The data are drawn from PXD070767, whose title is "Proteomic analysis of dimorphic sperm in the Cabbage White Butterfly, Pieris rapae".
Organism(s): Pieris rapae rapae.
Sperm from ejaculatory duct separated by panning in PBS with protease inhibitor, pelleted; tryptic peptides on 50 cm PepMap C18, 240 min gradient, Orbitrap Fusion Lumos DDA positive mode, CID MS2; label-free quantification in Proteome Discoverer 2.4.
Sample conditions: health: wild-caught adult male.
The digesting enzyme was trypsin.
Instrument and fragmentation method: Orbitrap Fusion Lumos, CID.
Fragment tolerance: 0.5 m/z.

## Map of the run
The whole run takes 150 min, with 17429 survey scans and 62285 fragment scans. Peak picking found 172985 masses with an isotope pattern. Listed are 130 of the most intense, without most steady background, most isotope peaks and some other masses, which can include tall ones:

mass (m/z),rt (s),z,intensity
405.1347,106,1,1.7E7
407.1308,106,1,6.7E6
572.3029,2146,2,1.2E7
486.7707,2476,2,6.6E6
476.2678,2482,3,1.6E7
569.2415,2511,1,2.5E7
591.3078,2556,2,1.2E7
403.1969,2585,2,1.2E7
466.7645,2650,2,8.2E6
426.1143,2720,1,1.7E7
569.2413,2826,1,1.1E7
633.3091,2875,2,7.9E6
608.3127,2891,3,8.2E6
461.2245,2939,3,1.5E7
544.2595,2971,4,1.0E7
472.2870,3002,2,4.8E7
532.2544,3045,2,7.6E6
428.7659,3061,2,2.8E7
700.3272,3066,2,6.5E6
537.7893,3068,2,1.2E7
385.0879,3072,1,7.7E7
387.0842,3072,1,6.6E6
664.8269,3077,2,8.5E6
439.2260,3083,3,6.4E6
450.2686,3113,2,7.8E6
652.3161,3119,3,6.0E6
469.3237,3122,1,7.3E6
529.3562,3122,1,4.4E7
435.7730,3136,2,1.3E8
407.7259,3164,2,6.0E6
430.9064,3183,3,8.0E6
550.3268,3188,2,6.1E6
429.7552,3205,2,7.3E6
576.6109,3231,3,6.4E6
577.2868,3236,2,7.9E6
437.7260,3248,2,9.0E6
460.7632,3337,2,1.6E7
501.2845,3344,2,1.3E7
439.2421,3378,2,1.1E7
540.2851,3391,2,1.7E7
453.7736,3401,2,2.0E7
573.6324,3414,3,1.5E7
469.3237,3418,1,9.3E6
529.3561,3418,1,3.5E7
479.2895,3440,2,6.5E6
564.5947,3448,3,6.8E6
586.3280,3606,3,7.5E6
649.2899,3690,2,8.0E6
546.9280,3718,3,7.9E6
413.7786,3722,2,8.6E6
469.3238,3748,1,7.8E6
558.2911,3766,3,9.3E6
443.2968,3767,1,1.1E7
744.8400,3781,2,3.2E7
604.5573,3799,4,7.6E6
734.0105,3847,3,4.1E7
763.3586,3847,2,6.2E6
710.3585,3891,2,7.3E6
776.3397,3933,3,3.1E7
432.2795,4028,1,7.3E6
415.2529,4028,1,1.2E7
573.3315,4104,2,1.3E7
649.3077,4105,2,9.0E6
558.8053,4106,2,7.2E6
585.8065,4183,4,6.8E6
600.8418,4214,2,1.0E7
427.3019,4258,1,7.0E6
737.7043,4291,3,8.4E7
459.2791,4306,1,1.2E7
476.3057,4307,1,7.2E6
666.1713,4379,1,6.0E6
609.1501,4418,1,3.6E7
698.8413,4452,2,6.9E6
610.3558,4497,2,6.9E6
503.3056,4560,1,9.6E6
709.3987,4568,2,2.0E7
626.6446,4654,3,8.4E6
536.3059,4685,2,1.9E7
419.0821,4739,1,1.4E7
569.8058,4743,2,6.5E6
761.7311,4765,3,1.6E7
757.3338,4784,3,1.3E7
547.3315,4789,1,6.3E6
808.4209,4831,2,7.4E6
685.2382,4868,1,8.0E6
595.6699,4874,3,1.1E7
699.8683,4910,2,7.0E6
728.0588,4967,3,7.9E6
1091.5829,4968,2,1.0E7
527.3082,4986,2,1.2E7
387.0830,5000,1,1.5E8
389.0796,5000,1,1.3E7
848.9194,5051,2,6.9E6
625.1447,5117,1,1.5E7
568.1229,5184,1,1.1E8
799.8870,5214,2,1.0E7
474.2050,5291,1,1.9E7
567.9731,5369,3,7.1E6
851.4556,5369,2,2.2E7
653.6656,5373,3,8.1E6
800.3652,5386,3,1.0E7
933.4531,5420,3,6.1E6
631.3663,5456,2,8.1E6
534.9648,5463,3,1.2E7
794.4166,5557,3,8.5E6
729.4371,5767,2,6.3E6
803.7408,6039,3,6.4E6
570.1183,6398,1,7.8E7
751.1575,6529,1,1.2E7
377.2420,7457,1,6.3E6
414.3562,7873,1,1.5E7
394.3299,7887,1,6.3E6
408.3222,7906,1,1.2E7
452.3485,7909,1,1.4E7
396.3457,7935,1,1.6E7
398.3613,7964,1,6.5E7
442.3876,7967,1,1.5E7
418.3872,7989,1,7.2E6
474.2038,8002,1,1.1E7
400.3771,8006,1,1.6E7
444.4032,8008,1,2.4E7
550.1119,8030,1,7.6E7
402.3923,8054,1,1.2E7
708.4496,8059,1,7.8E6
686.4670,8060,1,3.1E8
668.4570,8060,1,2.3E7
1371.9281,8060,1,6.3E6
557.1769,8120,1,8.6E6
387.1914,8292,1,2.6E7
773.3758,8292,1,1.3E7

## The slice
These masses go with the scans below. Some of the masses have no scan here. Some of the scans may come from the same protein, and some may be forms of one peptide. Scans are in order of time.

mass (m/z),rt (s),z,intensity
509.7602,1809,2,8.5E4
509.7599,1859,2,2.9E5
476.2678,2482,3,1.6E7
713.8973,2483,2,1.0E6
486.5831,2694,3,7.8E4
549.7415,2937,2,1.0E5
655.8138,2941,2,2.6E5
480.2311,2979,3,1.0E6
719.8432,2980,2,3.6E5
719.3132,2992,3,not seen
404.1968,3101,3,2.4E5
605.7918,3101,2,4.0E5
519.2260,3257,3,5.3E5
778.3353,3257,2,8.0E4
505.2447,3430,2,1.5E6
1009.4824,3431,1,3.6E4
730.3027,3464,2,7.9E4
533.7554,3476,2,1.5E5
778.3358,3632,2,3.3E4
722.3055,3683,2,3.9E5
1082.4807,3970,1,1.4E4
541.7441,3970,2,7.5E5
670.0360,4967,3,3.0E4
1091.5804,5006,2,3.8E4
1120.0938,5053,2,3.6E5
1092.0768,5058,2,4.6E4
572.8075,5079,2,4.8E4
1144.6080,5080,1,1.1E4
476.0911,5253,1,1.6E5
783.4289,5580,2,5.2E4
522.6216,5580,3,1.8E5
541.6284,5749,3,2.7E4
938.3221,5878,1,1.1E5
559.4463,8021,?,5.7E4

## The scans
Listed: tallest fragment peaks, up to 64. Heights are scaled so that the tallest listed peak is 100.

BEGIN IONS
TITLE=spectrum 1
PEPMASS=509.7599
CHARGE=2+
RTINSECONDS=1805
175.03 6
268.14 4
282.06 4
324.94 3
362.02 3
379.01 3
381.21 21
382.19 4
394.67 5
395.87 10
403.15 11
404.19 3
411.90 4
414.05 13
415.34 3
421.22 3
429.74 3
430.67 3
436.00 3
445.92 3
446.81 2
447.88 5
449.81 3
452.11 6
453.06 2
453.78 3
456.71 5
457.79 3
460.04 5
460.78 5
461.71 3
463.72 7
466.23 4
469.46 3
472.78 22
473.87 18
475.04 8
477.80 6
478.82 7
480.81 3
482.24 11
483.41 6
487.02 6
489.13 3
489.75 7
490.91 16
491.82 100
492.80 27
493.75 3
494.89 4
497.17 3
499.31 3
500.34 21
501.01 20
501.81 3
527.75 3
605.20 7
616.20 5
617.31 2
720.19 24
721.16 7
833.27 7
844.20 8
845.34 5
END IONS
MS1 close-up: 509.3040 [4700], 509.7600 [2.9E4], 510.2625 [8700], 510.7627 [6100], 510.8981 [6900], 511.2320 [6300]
Peptide call: [Carbamidomethyl]-KIDSDLDR
Reliability: fair
Identified fragments:
ion	m/z
y1	175.03
y3	403.15
y5	605.20
y6	720.19
y7	833.27
b3	414.05
b5	616.20
b7	844.20
b2-NH3	282.06
y3+i	404.19
b5+i	617.31
y6+i	721.16
b7+i	845.34

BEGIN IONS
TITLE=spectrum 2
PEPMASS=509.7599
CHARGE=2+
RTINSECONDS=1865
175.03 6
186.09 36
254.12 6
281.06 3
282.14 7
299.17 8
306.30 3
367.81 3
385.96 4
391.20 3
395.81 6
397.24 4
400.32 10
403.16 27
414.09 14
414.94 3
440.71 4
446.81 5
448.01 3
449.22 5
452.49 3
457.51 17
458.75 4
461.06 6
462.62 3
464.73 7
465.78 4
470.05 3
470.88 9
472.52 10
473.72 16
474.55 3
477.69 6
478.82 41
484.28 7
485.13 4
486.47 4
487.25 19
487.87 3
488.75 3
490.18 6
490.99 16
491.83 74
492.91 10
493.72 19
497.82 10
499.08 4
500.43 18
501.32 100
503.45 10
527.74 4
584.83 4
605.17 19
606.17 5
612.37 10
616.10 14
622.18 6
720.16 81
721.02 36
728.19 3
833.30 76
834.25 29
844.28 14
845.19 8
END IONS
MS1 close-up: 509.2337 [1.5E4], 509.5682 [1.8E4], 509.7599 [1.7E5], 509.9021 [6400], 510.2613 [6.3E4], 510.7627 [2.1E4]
Peptide call: [Carbamidomethyl]-KIDSDLDR
Reliability: good
Identified fragments:
ion	m/z
y1	175.03
y3	403.16
y5	605.17
y6	720.16
y7	833.30
b1	186.09
b2	299.17
b3	414.09
b5	616.10
b7	844.28
b2-H2O	281.06
b2-NH3	282.14
b3-NH3	397.24
b3+i	414.94
y5+i	606.17
y6+i	721.02
y7+i	834.25
b7+i	845.19

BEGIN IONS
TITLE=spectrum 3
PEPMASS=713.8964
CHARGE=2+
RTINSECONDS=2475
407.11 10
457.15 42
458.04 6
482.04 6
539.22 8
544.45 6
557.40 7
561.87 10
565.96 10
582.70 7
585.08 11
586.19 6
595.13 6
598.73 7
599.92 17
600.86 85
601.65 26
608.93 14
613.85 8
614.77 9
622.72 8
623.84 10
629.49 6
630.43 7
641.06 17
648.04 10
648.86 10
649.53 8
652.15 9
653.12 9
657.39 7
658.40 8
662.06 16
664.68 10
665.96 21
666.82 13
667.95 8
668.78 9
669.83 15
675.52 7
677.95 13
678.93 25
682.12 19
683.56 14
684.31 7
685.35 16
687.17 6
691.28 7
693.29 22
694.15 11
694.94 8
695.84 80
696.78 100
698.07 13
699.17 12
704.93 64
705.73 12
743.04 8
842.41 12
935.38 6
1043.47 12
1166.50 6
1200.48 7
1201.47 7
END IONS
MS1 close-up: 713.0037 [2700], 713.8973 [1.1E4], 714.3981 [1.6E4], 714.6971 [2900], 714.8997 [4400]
Peptide call: LLSANEDVKPVNK
Reliability: firm
Identified fragments:
ion	m/z
y4	457.15
y10²⁺	557.40
y11	1200.48
y11²⁺	600.86
y12²⁺	657.39
b8	842.41
b11	1166.50
parent-H2O²⁺	704.93
y4+i	458.04
y11+i	1201.47

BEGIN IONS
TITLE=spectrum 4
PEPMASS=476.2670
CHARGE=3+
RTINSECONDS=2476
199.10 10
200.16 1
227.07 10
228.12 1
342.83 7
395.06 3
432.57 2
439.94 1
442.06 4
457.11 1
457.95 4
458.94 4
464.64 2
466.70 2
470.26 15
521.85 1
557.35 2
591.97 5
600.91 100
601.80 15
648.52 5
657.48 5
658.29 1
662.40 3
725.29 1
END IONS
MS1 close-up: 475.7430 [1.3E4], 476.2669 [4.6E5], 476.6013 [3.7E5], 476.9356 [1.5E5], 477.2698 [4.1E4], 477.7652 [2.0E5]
Peptide call: LLSANEDVKPVNK
Reliability: firm
Identified fragments:
ion	m/z
y6²⁺	342.83
y8²⁺	464.64
y11²⁺	600.91
y12²⁺	657.48
b2	227.07
y11-H2O²⁺	591.97
y12-H2O²⁺	648.52
a2	199.10
parent-H2O³⁺	470.26

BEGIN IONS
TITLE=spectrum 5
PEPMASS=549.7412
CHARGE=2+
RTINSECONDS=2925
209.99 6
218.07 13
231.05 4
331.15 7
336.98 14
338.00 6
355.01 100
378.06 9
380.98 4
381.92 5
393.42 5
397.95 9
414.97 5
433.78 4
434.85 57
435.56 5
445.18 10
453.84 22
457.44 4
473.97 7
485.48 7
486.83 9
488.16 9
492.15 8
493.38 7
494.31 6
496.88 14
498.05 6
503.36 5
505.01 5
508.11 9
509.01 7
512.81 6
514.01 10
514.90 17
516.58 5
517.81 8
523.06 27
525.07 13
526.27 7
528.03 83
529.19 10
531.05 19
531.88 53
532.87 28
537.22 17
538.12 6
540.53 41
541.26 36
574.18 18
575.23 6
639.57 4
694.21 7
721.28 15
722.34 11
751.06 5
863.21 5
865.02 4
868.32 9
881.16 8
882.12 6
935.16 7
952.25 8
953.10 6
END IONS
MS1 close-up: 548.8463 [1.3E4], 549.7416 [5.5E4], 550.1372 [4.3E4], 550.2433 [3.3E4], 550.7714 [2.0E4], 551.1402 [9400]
Peptide call: DDFM[Oxidation]ENIAK
Reliability: firm
Identified fragments:
ion	m/z
y2	218.07
y3	331.15
y4	445.18
y5	574.18
y6	721.28
y7	868.32
y7²⁺	434.85
y8²⁺	492.15
b2	231.05
b3	378.06
b4	525.07
b7	881.16
b8	952.25
b6-NH3	751.06
b7-H2O	863.21
parent-H2O²⁺	540.53
y5+i	575.23
b8+i	953.10

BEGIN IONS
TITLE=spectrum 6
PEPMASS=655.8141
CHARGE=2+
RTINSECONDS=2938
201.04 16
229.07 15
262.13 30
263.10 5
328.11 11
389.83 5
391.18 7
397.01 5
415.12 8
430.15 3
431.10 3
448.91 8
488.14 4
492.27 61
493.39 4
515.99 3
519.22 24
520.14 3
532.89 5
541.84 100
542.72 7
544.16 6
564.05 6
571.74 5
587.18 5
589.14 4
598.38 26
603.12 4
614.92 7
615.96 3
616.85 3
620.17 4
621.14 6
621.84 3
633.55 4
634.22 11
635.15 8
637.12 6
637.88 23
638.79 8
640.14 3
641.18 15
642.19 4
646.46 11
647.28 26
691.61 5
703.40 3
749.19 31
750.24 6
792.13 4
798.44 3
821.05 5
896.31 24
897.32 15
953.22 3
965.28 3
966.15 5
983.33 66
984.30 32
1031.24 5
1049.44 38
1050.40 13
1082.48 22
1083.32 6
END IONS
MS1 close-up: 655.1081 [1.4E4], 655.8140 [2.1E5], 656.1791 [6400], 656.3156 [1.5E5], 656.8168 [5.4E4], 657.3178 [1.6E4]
Peptide call: DIVSFDDKESR
Reliability: firm
Identified fragments:
ion	m/z
y2	262.13
y3	391.18
y4	519.22
y5	634.22
y6	749.19
y7	896.31
y8	983.33
y8²⁺	492.27
y9	1082.48
y9²⁺	541.84
y10²⁺	598.38
b2	229.07
b3	328.11
b4	415.12
b7	792.13
b9	1049.44
y8-H2O	965.28
b5-H2O	544.16
a2	201.04
y4+i	520.14
y6+i	750.24
y7+i	897.32
y8+i	984.30
b9+i	1050.40
y9+i	1083.32

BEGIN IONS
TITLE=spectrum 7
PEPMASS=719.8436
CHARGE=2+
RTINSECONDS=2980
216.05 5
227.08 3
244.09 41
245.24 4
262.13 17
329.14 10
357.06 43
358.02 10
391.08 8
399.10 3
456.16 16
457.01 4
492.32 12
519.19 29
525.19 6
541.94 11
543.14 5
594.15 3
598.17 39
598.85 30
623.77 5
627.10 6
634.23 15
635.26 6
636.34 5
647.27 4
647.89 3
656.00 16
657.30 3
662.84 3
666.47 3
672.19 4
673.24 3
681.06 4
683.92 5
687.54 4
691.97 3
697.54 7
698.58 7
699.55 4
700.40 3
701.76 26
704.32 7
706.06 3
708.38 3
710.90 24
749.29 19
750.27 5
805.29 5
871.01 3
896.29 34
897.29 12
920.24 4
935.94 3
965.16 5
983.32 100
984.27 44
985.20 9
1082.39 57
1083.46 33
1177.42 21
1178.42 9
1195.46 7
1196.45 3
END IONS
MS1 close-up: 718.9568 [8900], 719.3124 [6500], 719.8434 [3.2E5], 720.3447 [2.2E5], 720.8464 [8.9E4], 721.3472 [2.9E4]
Against scan 6, this peptide measures about 128.06 Da heavier. Recurring here: scan 6's y5, y6, y7, y8, y8²⁺, y9, y9²⁺ and y10²⁺. Moved by the same mass: scan 6's b2 to 357.06 (b3 here), b3 to 456.16 (b4 here), b4 to 543.14 (b5 here), b7 to 920.24 (b8 here), b9 to 1177.42 (b10 here).
Peptide call: [Carbamidomethyl]-ADIVSFDDKESR
Reliability: fair
Identified fragments:
ion	m/z
y2	262.13
y3	391.08
y4	519.19
y5	634.23
y6	749.29
y7	896.29
y8	983.32
y8²⁺	492.32
y9	1082.39
y9²⁺	541.94
y10	1195.46
y10²⁺	598.17
y11²⁺	656.00
b2	244.09
b3	357.06
b4	456.16
b5	543.14
b7	805.29
b8	920.24
b10	1177.42
b5-H2O	525.19
b6-H2O	672.19
a2	216.05
a3	329.14
parent-H2O²⁺	710.90
b3+i	358.02
b4+i	457.01
y5+i	635.26
y6+i	750.27
y7+i	897.29
y8+i	984.27
y9+i	1083.46
b10+i	1178.42
y10+i	1196.45

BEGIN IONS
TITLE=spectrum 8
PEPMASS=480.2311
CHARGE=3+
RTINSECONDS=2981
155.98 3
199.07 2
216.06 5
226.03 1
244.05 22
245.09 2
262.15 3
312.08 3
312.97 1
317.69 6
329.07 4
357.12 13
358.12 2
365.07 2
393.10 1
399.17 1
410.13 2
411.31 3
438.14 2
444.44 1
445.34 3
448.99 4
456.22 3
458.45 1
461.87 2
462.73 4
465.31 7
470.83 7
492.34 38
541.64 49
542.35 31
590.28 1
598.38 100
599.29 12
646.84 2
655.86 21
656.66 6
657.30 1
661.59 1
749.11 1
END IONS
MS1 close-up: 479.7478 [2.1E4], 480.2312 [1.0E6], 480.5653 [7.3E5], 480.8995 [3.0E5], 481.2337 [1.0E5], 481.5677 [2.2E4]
Relative to scan 6, this peptide measures about 128.06 Da heavier. Recurring here: that scan's y2, y8²⁺, y9²⁺ and y10²⁺. Moved by the same mass: that scan's b2 to 357.12 (b3 here), b3 to 456.22 (b4 here).
Peptide call: [Carbamidomethyl]-ADIVSFDDKESR
Reliability: fair
Identified fragments:
ion	m/z
y2	262.15
y5²⁺	317.69
y7²⁺	448.99
y8²⁺	492.34
y9²⁺	541.64
y10²⁺	598.38
y11²⁺	655.86
b2	244.05
b3	357.12
b4	456.22
a2	216.06
a3	329.07
b3+i	358.12

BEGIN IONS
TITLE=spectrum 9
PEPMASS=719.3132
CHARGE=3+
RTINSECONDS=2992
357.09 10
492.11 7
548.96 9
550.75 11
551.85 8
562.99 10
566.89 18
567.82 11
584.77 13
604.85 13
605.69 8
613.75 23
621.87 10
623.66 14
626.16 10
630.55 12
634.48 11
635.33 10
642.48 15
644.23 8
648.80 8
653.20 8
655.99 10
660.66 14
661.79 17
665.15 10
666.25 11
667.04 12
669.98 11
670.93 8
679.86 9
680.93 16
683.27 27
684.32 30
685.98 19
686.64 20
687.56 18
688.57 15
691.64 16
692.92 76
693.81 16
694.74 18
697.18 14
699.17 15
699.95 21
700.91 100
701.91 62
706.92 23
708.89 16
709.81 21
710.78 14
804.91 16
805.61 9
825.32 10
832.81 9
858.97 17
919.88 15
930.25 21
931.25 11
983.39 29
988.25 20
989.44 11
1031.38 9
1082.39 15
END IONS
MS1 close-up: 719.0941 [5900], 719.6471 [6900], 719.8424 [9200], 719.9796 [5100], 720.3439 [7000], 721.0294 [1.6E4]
Peptide call: SNENRDVDTHYYDLDGSR
Reliability: good
Identified fragments:
ion	m/z
y7	825.32
y8	988.25
y10²⁺	613.75
b8	930.25
b9	1031.38
b10²⁺	584.77
b11²⁺	666.25
b13²⁺	805.61
b8+i	931.25
y8+i	989.44

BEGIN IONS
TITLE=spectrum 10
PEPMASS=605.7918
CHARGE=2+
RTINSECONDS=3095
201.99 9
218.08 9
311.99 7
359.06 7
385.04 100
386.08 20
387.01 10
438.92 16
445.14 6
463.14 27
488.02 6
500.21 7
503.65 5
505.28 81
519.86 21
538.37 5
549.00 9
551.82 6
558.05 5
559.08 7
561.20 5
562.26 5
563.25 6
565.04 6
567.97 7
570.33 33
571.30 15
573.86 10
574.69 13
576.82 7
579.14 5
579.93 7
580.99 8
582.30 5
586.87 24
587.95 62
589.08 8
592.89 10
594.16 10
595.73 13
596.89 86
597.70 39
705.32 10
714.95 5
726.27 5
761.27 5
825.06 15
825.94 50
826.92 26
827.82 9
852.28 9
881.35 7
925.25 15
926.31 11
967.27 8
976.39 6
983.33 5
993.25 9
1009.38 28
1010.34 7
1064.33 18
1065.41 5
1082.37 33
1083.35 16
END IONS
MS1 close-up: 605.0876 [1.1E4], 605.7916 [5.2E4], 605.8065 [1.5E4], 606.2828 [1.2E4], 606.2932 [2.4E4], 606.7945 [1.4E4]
Relative to scan 5, this peptide measures about 112.10 Da heavier. Recurring here: that scan's y2 and y4. Shifted by that mass: scan 5's b7 to 993.25 (b8 here), b8 to 1064.33 (b9 here).
Peptide call: KDDFMENIAK
Reliability: firm
Identified fragments:
ion	m/z
y2	218.08
y4	445.14
y6	705.32
y7	852.28
y8	967.27
y9	1082.37
b3	359.06
b8	993.25
b9	1064.33
b4-H2O	488.02
b8-NH3	976.39
parent-H2O²⁺	596.89
y9+i	1083.35

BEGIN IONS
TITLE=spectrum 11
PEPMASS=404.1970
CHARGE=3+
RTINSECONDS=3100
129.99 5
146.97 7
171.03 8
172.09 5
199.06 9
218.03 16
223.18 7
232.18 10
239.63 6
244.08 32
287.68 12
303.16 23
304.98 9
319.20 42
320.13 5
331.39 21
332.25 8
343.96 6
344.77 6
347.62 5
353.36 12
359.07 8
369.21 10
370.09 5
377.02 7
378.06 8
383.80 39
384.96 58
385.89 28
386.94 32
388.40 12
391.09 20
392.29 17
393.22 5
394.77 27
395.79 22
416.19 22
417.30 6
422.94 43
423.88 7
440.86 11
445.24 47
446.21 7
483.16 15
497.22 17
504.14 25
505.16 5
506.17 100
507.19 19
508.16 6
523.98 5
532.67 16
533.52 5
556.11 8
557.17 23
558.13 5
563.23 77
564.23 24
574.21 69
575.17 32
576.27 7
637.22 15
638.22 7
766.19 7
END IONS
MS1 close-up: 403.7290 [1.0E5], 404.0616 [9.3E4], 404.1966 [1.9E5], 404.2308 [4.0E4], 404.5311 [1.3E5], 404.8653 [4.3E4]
The same neutral mass as scan 10, at another charge and at about the same time. The peaks in common include scan 10's b3, y2 and y4.
Peptide call: KDDFMENIAK
Reliability: firm
Identified fragments:
ion	m/z
y1	146.97
y2	218.03
y4	445.24
y4²⁺	223.18
y5	574.21
y5²⁺	287.68
y6²⁺	353.36
b2	244.08
b3	359.07
b4	506.17
b5	637.22
b5²⁺	319.20
b6	766.19
b6²⁺	383.80
b7²⁺	440.86
b8²⁺	497.22
y1-NH3	129.99
b9²⁺ or y9-H2O²⁺	532.67
y4+i	446.21
b4+i	507.19
y5+i	575.17
b5+i	638.22

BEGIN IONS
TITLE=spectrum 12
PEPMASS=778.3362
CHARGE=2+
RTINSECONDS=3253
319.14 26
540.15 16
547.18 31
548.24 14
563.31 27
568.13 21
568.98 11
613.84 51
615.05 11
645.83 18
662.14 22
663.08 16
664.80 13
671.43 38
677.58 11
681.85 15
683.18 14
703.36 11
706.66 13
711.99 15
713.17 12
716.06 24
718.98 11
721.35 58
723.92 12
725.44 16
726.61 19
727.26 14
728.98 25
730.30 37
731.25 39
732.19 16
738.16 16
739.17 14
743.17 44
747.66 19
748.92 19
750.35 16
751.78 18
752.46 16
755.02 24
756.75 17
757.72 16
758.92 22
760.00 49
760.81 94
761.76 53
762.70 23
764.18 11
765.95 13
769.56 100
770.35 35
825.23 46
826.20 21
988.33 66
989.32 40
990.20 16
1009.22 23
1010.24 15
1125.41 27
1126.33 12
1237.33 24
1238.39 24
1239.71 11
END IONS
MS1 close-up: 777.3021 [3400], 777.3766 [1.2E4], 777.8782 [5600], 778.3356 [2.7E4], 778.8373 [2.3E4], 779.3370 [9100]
Compared with scan 9, the neutral mass is about 600.26 Da lighter. Shared peaks include that scan's y7, y8 and y10²⁺.
Peptide call: DVDTHYYDLDGSR
Reliability: firm
Identified fragments:
ion	m/z
y3	319.14
y5	547.18
y6	662.14
y7	825.23
y8	988.33
y9	1125.41
y9²⁺	563.31
y10²⁺	613.84
y11²⁺	671.43
b5	568.13
b6	731.25
b8	1009.22
b10	1237.33
a5	540.15
parent-H2O²⁺	769.56
y5+i	548.24
b6+i	732.19
y7+i	826.20
y8+i	989.32
b8+i	1010.24
y9+i	1126.33

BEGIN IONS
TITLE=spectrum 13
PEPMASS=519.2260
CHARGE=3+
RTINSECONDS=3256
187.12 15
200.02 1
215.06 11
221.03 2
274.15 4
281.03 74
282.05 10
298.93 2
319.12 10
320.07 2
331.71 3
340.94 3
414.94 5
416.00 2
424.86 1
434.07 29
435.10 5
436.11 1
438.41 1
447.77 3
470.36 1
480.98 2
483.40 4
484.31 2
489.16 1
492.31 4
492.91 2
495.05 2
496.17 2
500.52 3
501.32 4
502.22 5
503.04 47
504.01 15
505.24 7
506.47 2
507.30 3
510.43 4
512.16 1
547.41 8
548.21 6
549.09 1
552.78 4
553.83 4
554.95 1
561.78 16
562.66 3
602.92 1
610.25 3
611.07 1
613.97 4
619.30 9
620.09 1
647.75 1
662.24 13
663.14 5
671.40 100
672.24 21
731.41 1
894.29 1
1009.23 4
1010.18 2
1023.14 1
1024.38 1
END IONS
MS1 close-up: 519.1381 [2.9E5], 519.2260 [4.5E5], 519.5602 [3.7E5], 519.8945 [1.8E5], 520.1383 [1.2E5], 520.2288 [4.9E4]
Same neutral mass as scan 12, at another charge and at about the same time. Recurring here: that scan's b8, y3, y5, y6, y10²⁺ and y11²⁺.
Peptide call: DVDTHYYDLDGSR
Reliability: firm
Identified fragments:
ion	m/z
y3	319.12
y4	434.07
y5	547.41
y5²⁺	274.15
y6	662.24
y6²⁺	331.71
y10²⁺	613.97
y11²⁺	671.40
b2	215.06
b7	894.29
b8	1009.23
b9²⁺	561.78
b10²⁺	619.30
b9-H2O²⁺	552.78
b10-H2O²⁺	610.25
a2	187.12
y4+i	435.10
y6+i	663.14
b8+i	1010.18

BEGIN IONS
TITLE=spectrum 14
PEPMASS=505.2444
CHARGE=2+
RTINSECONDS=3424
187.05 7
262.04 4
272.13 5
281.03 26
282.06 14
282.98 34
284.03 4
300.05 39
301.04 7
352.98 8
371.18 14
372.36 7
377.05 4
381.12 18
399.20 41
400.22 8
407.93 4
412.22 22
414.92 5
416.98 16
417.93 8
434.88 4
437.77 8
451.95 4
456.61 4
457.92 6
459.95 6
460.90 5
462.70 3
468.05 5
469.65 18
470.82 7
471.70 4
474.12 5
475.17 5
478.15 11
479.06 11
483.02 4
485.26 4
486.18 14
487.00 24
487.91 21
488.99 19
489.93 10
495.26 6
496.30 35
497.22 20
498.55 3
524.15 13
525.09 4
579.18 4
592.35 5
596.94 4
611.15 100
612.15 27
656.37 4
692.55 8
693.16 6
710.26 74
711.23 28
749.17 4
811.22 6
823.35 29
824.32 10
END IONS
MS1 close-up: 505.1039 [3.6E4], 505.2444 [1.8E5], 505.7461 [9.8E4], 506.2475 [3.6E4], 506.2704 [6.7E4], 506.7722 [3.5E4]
Peptide call: ADIVSFDDK
Reliability: firm
Identified fragments:
ion	m/z
y2	262.04
y3	377.05
y4	524.15
y5	611.15
y6	710.26
y7	823.35
y7²⁺	412.22
y8²⁺	469.65
b2	187.05
b3	300.05
b4	399.20
b5	486.18
b4-H2O	381.12
a3	272.13
a4	371.18
parent-H2O²⁺	496.30
b4+i	400.22
y4+i	525.09
y5+i	612.15
y6+i	711.23
y7+i	824.32

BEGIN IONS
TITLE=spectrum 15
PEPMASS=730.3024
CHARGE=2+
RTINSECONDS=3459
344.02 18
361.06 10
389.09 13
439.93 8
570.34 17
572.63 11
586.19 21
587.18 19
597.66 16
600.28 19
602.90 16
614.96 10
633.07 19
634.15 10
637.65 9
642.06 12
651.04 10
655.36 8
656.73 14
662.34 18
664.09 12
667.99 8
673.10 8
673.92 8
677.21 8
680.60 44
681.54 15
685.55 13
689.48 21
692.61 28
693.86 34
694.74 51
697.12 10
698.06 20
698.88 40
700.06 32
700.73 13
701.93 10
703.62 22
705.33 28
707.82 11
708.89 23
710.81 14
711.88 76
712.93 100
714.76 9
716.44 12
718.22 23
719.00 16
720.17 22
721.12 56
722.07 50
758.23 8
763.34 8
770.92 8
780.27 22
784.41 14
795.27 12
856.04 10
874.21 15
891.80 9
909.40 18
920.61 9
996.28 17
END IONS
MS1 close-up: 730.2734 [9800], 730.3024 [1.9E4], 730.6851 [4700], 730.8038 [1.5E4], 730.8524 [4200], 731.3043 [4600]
Peptide call: M[Oxidation]SDNSEFEDLTR
Reliability: firm
Identified fragments:
ion	m/z
y3	389.09
y5	633.07
y6	780.27
y7	909.40
y8	996.28
parent-H2O²⁺	721.12
y5+i	634.15

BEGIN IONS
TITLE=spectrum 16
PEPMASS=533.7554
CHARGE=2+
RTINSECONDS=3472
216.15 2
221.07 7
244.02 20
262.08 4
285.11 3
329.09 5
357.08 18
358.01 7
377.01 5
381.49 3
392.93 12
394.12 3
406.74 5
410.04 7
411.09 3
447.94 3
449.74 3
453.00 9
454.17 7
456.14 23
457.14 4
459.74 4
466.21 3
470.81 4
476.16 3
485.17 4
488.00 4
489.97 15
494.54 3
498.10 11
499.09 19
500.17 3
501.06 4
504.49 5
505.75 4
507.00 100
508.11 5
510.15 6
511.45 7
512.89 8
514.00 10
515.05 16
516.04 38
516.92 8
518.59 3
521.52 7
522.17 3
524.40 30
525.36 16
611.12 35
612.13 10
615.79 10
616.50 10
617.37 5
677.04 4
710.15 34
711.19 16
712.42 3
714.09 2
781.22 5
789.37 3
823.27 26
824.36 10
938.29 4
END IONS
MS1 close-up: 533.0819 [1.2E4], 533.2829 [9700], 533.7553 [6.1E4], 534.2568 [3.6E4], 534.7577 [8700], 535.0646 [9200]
Compared with scan 14, this peptide measures about 57.02 Da heavier. Recurring here: that scan's y2, y3, y5, y6 and y7. Shifted by that mass: scan 14's b2 to 244.02, b3 to 357.08, b4 to 456.14.
Peptide call: [Carbamidomethyl]-ADIVSFDDK
Reliability: fair
Identified fragments:
ion	m/z
y2	262.08
y3	377.01
y5	611.12
y6	710.15
y7	823.27
y8	938.29
b2	244.02
b3	357.08
b4	456.14
a2	216.15
a3	329.09
b4+i	457.14
y5+i	612.13
y6+i	711.19
y7+i	824.36

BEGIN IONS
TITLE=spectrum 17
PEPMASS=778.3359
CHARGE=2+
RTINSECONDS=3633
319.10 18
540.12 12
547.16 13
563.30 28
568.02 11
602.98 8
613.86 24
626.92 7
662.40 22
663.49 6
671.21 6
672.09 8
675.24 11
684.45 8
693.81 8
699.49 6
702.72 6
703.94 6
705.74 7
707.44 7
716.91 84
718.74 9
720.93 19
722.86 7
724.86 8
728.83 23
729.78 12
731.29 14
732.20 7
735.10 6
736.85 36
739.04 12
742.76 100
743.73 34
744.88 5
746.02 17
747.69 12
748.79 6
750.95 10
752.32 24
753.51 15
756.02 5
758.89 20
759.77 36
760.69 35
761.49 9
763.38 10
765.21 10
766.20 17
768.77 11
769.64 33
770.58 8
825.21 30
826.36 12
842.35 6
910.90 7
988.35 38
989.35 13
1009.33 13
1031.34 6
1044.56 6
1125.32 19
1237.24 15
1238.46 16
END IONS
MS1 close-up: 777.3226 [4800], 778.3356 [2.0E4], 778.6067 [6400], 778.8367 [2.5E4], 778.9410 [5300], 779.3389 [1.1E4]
Same precursor as scan 12, but 6 min later. Recurring here: scan 12's y3, y5, y7, y8, y9, y9²⁺, y10²⁺ and y11²⁺.
Peptide call: DVDTHYYDLDGSR
Reliability: firm
Identified fragments:
ion	m/z
y3	319.10
y5	547.16
y7	825.21
y8	988.35
y9	1125.32
y9²⁺	563.30
y10²⁺	613.86
y11²⁺	671.21
y12²⁺	720.93
b5	568.02
b6	731.29
b8	1009.33
b10	1237.24
a5	540.12
y6 or y11-H2O²⁺	662.40
parent-H2O²⁺	769.64
b6+i	732.20
y7+i	826.36
y8+i	989.35

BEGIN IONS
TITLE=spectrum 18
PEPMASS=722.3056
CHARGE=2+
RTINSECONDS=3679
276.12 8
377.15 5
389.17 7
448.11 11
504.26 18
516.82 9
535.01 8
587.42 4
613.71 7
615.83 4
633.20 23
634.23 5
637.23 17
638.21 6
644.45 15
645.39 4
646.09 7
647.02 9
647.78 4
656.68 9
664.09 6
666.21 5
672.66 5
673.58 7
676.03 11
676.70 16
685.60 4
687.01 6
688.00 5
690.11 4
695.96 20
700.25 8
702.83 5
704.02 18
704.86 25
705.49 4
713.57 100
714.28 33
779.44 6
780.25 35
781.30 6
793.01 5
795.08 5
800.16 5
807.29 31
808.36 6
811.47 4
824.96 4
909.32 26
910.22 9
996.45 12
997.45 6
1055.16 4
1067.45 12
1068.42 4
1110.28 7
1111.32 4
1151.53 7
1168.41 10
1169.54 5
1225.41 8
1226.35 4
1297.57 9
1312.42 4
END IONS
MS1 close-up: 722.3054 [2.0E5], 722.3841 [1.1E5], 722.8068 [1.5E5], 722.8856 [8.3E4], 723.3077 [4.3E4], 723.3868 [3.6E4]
Compared with scan 15, this peptide measures about 15.99 Da lighter. The peaks in common include that scan's y3, y5, y6, y7 and y8.
Peptide call: MSDNSEFEDLTR
Reliability: firm
Identified fragments:
ion	m/z
y2	276.12
y3	389.17
y4	504.26
y5	633.20
y6	780.25
y7	909.32
y8	996.45
y10	1225.41
y11²⁺	656.68
b4	448.11
b5	535.01
b6	664.09
b10	1168.41
b6-H2O	646.09
parent-H2O²⁺	713.57
parent-NH3²⁺	714.28
y5+i	634.23
y6+i	781.30
y7+i	910.22
y8+i	997.45
b10+i	1169.54
y10+i	1226.35

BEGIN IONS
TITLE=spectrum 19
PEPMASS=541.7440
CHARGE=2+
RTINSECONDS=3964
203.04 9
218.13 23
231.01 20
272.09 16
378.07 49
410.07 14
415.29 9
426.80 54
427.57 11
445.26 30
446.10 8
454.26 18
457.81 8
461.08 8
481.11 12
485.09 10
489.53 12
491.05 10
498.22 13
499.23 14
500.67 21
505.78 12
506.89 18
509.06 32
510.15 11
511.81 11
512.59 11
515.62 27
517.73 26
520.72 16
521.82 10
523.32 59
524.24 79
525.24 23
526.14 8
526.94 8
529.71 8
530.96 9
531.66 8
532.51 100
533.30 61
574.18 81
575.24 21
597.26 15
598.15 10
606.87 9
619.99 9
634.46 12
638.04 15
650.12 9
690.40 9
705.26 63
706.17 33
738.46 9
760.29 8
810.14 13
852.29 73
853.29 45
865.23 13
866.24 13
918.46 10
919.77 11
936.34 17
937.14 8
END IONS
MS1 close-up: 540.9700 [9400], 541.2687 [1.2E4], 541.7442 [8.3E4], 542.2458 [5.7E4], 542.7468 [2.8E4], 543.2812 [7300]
Compared with scan 5, this peptide measures about 15.99 Da lighter. Shared peaks include scan 5's b2, b3, y2, y4 and y5. Moved by the same mass: scan 5's b4 to 509.06, b7 to 865.23, b8 to 936.34, y6 to 705.26, y7 to 852.29.
Peptide call: DDFMENIAK
Reliability: firm
Identified fragments:
ion	m/z
y2	218.13
y4	445.26
y5	574.18
y6	705.26
y7	852.29
y7²⁺	426.80
b2	231.01
b3	378.07
b4	509.06
b7	865.23
b8	936.34
b4-H2O	491.05
a2	203.04
parent-H2O²⁺	532.51
y4+i	446.10
b4+i	510.15
y5+i	575.24
y6+i	706.17
y7+i	853.29

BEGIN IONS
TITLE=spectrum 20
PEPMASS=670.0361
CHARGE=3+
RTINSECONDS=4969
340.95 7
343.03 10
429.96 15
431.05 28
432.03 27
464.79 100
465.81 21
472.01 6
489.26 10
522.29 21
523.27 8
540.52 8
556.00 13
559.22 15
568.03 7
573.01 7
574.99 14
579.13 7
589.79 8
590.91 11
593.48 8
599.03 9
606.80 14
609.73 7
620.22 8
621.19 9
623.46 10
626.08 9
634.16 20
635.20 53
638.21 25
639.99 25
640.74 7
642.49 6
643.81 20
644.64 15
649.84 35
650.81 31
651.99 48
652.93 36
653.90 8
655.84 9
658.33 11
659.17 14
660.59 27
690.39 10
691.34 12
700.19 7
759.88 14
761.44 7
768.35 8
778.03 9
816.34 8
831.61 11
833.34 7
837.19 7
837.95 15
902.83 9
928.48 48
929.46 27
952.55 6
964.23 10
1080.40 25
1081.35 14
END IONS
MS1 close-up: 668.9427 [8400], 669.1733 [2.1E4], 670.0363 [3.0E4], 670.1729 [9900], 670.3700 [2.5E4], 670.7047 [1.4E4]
Peptide call: PLVIVSVDEQPQDVTALGK
Reliability: good
Identified fragments:
ion	m/z
y5	489.26
y9	928.48
y9²⁺	464.79
y11²⁺	593.48
y13²⁺	700.19
b5	522.29
b9	952.55
b10	1080.40
b17²⁺	902.83
b7-H2O	690.39
b5+i	523.27
y9+i	929.46
b10+i	1081.35

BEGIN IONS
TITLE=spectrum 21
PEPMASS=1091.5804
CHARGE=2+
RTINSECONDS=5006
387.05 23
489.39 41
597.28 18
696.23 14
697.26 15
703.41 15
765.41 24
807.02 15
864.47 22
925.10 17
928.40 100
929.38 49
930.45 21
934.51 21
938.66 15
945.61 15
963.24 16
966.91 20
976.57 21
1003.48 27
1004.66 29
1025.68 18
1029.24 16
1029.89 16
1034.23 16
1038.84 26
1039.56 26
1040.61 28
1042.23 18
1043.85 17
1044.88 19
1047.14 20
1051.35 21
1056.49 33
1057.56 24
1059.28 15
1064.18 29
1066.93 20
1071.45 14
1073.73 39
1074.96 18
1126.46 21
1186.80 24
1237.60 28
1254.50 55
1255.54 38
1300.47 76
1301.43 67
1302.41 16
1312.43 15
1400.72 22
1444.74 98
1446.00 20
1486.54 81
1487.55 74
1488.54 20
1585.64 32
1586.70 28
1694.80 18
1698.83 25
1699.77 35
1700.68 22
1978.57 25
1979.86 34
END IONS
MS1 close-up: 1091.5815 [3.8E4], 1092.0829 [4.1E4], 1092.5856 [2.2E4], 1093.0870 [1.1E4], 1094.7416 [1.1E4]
Against scan 20, the neutral mass is about 174.06 Da heavier. Shared peaks include scan 20's y5 and y9. Moved by the same mass: that scan's b5 to 696.23 (b7 here), b9 to 1126.46 (b11 here), b10 to 1254.50 (b12 here).
Peptide call: SSPLVIVSVDEQPQDVTALGK
Reliability: firm
Identified fragments:
ion	m/z
y5	489.39
y7	703.41
y9	928.40
y10	1056.49
y12	1300.47
y14	1486.54
y15	1585.64
y16	1698.83
y19²⁺	1004.66
b6	597.28
b7	696.23
b11	1126.46
b12	1254.50
b8-H2O	765.41
b9-H2O	864.47
b12-NH3	1237.60
y9+i	929.38
y10+i	1057.56
b12+i	1255.54
y12+i	1301.43
y14+i	1487.55
y15+i	1586.70

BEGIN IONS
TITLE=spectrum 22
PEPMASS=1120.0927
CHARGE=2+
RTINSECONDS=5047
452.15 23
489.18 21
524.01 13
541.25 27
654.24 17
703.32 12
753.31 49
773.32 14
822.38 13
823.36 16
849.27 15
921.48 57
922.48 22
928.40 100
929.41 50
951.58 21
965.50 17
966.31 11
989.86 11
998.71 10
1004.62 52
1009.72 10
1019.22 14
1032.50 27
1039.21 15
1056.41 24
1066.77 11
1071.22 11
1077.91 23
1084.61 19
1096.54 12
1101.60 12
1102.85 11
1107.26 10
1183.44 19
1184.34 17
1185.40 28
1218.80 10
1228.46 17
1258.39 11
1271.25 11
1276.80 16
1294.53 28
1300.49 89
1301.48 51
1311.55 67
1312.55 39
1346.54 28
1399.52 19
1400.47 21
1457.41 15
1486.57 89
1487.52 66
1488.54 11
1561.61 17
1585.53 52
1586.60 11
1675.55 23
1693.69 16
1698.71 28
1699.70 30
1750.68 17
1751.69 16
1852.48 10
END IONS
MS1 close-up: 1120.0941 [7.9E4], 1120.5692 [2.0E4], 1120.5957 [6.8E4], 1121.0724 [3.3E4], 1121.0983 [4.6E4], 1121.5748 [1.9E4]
Against scan 21, this peptide measures about 57.02 Da heavier. The peaks in common include scan 21's y7, y9, y10, y12, y14, y15, y16 and y19²⁺. Shifted by that mass: that scan's b6 to 654.24, b7 to 753.31, b11 to 1183.44, b12 to 1311.55.
Peptide call: [Carbamidomethyl]-SSPLVIVSVDEQPQDVTALGK
Reliability: fair
Identified fragments:
ion	m/z
y5	489.18
y7	703.32
y9	928.40
y10	1056.41
y11	1185.40
y12	1300.49
y13	1399.52
y14	1486.57
y15	1585.53
y16	1698.71
y19²⁺	1004.62
b5	541.25
b6	654.24
b7	753.31
b11	1183.44
b12	1311.55
b16	1750.68
b8-H2O	822.38
b8-NH3	823.36
b9-H2O	921.48
b12-NH3	1294.53
b9-H2O+i	922.48
y9+i	929.41
b11+i	1184.34
y12+i	1301.48
b12+i	1312.55
y13+i	1400.47
y14+i	1487.52
y15+i	1586.60
y16+i	1699.70
b16+i	1751.69

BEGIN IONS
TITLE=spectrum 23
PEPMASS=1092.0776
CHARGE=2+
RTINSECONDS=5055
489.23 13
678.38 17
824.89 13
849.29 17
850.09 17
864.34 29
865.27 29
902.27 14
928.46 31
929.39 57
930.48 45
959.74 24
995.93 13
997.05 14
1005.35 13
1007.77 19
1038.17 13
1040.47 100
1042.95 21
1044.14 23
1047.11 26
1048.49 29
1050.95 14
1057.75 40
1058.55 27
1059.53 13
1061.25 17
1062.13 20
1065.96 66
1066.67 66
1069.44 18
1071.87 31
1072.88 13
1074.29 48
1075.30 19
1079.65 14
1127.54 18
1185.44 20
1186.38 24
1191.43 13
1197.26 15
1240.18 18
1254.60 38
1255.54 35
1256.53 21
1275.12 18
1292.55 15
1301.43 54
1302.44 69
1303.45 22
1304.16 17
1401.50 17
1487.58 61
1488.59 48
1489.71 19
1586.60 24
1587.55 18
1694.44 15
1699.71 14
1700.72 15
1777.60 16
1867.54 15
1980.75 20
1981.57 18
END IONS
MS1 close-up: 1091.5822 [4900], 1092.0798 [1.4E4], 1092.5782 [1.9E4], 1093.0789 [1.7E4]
Peptide call: SSPLVIVSVDEQPQ[Deamidated]DVTALGK
Reliability: good
Identified fragments:
ion	m/z
y5	489.23
y9	929.39
y10	1057.75
y11	1186.38
y12	1301.43
y14	1487.58
y15	1586.60
y16	1699.71
y20²⁺	1048.49
b12	1254.60
b7-H2O	678.38
b9-H2O	864.34
b12+i	1255.54
y14+i	1488.59
y15+i	1587.55
y16+i	1700.72

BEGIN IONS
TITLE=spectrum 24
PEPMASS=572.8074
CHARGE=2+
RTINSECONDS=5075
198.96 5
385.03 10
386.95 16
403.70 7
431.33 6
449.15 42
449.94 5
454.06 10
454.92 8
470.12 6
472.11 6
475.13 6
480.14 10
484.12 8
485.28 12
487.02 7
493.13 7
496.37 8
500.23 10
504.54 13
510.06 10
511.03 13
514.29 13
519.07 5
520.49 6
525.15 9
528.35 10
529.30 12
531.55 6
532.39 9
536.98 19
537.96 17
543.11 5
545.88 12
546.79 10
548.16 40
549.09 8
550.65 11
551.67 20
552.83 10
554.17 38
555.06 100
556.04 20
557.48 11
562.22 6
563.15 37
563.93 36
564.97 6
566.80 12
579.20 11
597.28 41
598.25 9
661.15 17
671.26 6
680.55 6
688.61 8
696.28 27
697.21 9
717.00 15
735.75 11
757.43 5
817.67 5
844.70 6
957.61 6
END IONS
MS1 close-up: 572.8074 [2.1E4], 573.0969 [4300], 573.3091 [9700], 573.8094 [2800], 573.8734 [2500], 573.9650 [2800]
Against scan 21, the neutral mass is about 1037.55 Da lighter. The peaks in common include that scan's b6 and b7. Shifted by that mass: that scan's y14 to 449.15 (y4 here), y15 to 548.16 (y5 here), y16 to 661.15 (y6 here).
Peptide call: SSPLVIVSVDE
Reliability: good
Identified fragments:
ion	m/z
y4	449.15
y5	548.16
y6	661.15
b4	385.03
b5	484.12
b6	597.28
b7	696.28
b6-H2O	579.20
y5+i	549.09
b6+i	598.25
b7+i	697.21

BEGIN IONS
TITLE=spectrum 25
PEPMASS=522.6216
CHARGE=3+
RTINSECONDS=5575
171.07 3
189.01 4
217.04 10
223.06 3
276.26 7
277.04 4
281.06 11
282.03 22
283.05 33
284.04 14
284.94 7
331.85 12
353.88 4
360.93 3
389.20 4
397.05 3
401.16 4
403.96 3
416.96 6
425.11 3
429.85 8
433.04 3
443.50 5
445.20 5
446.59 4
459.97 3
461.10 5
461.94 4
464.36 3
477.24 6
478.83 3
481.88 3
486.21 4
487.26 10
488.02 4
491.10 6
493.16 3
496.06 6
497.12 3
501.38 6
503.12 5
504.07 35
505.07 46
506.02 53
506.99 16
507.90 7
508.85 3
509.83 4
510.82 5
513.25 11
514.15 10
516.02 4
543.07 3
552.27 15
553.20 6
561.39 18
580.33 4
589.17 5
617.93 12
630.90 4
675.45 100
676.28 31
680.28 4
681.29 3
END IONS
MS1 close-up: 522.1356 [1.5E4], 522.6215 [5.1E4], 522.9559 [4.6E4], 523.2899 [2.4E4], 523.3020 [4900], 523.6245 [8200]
Peptide call: SEDLSKLIQYLTR
Reliability: firm
Identified fragments:
ion	m/z
y2	276.26
y3	389.20
y4	552.27
y5	680.28
y9²⁺	561.39
y10²⁺	617.93
y11²⁺	675.45
b2	217.04
b3 or y5-H2O²⁺	331.85
y4+i	553.20

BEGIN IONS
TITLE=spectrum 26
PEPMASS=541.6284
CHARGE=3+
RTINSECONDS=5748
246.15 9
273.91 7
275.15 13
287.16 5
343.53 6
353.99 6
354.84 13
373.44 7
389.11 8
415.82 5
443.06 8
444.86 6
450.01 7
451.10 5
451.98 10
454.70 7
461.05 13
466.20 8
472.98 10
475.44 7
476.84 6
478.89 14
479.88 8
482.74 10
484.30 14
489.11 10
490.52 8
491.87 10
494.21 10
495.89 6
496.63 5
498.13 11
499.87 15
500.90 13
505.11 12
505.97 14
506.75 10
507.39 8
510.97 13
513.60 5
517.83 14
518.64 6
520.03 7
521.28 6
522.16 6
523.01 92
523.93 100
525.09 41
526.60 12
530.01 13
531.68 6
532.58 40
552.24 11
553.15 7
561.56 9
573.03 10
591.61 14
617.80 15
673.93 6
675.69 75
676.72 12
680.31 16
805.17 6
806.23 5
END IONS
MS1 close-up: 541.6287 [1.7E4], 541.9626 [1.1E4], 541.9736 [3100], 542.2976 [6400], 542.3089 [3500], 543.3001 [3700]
Peptide call: [Carbamidomethyl]-SEDLSKLIQYLTR
Reliability: tentative
Identified fragments:
ion	m/z
y4	552.24
y5	680.31
y8²⁺	517.83
y9²⁺	561.56
y11²⁺	675.69
b7²⁺	415.82
a2	246.15
b3 or y3	389.11
b10²⁺ or y10²⁺	617.80

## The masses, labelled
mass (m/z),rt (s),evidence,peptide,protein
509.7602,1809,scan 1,[Carbamidomethyl]-KIDSDLDR (uncertain),"Uncharacterized protein (A0A220K8L8), if the peptide is right"
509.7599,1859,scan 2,[Carbamidomethyl]-KIDSDLDR,Uncharacterized protein (A0A220K8L8)
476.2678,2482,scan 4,LLSANEDVKPVNK,Uncharacterized protein (A0A220K8L8)
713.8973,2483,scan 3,LLSANEDVKPVNK,Uncharacterized protein (A0A220K8L8)
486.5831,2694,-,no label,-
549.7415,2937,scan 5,DDFM[Oxidation]ENIAK,Uncharacterized protein (A0A220K8L8)
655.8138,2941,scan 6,DIVSFDDKESR,Uncharacterized protein (A0A220K8L8)
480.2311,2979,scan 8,[Carbamidomethyl]-ADIVSFDDKESR (uncertain),"Uncharacterized protein (A0A220K8L8), if the peptide is right"
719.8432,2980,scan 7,[Carbamidomethyl]-ADIVSFDDKESR (uncertain),"Uncharacterized protein (A0A220K8L8), if the peptide is right"
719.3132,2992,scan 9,SNENRDVDTHYYDLDGSR,Uncharacterized protein (A0A220K8L8)
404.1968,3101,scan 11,KDDFMENIAK,Uncharacterized protein (A0A220K8L8)
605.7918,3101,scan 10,KDDFMENIAK,Uncharacterized protein (A0A220K8L8)
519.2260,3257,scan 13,DVDTHYYDLDGSR,Uncharacterized protein (A0A220K8L8)
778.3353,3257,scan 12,DVDTHYYDLDGSR,Uncharacterized protein (A0A220K8L8)
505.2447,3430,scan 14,ADIVSFDDK,Uncharacterized protein (A0A220K8L8)
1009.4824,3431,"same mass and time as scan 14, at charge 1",ADIVSFDDK,Uncharacterized protein (A0A220K8L8)
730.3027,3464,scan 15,M[Oxidation]SDNSEFEDLTR,Uncharacterized protein (A0A220K8L8)
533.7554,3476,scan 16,[Carbamidomethyl]-ADIVSFDDK (uncertain),"Uncharacterized protein (A0A220K8L8), if the peptide is right"
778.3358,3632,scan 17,DVDTHYYDLDGSR,Uncharacterized protein (A0A220K8L8)
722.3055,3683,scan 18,MSDNSEFEDLTR,Uncharacterized protein (A0A220K8L8)
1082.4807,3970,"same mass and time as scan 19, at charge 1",DDFMENIAK,Uncharacterized protein (A0A220K8L8)
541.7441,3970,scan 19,DDFMENIAK,Uncharacterized protein (A0A220K8L8)
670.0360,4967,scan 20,PLVIVSVDEQPQDVTALGK,Uncharacterized protein (A0A220K8L8)
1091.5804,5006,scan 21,SSPLVIVSVDEQPQDVTALGK,Uncharacterized protein (A0A220K8L8)
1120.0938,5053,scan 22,[Carbamidomethyl]-SSPLVIVSVDEQPQDVTALGK (uncertain),"Uncharacterized protein (A0A220K8L8), if the peptide is right"
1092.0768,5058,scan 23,SSPLVIVSVDEQPQ[Deamidated]DVTALGK,Uncharacterized protein (A0A220K8L8)
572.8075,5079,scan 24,SSPLVIVSVDE,Uncharacterized protein (A0A220K8L8)
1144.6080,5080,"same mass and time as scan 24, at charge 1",SSPLVIVSVDE,Uncharacterized protein (A0A220K8L8)
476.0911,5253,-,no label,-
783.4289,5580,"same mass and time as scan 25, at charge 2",SEDLSKLIQYLTR,Uncharacterized protein (A0A220K8L8)
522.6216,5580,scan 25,SEDLSKLIQYLTR,Uncharacterized protein (A0A220K8L8)
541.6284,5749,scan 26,[Carbamidomethyl]-SEDLSKLIQYLTR (only a guess),"Uncharacterized protein (A0A220K8L8), if the peptide is right"
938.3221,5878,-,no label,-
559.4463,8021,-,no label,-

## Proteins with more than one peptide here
- Scans 2, 3, 4, 5, 6, 9, 10, 11, 12, 13, 14, 15, 17, 18, 19, 20, 21, 23, 24 and 25: 13 peptides of Uncharacterized protein (A0A220K8L8, Pieris rapae). These scans cover residues 32-59, 75-87, 105-112, 116-140 and 146-178 of its 206 residues. Scans 1, 7, 8, 16, 22 and 26 may belong here too.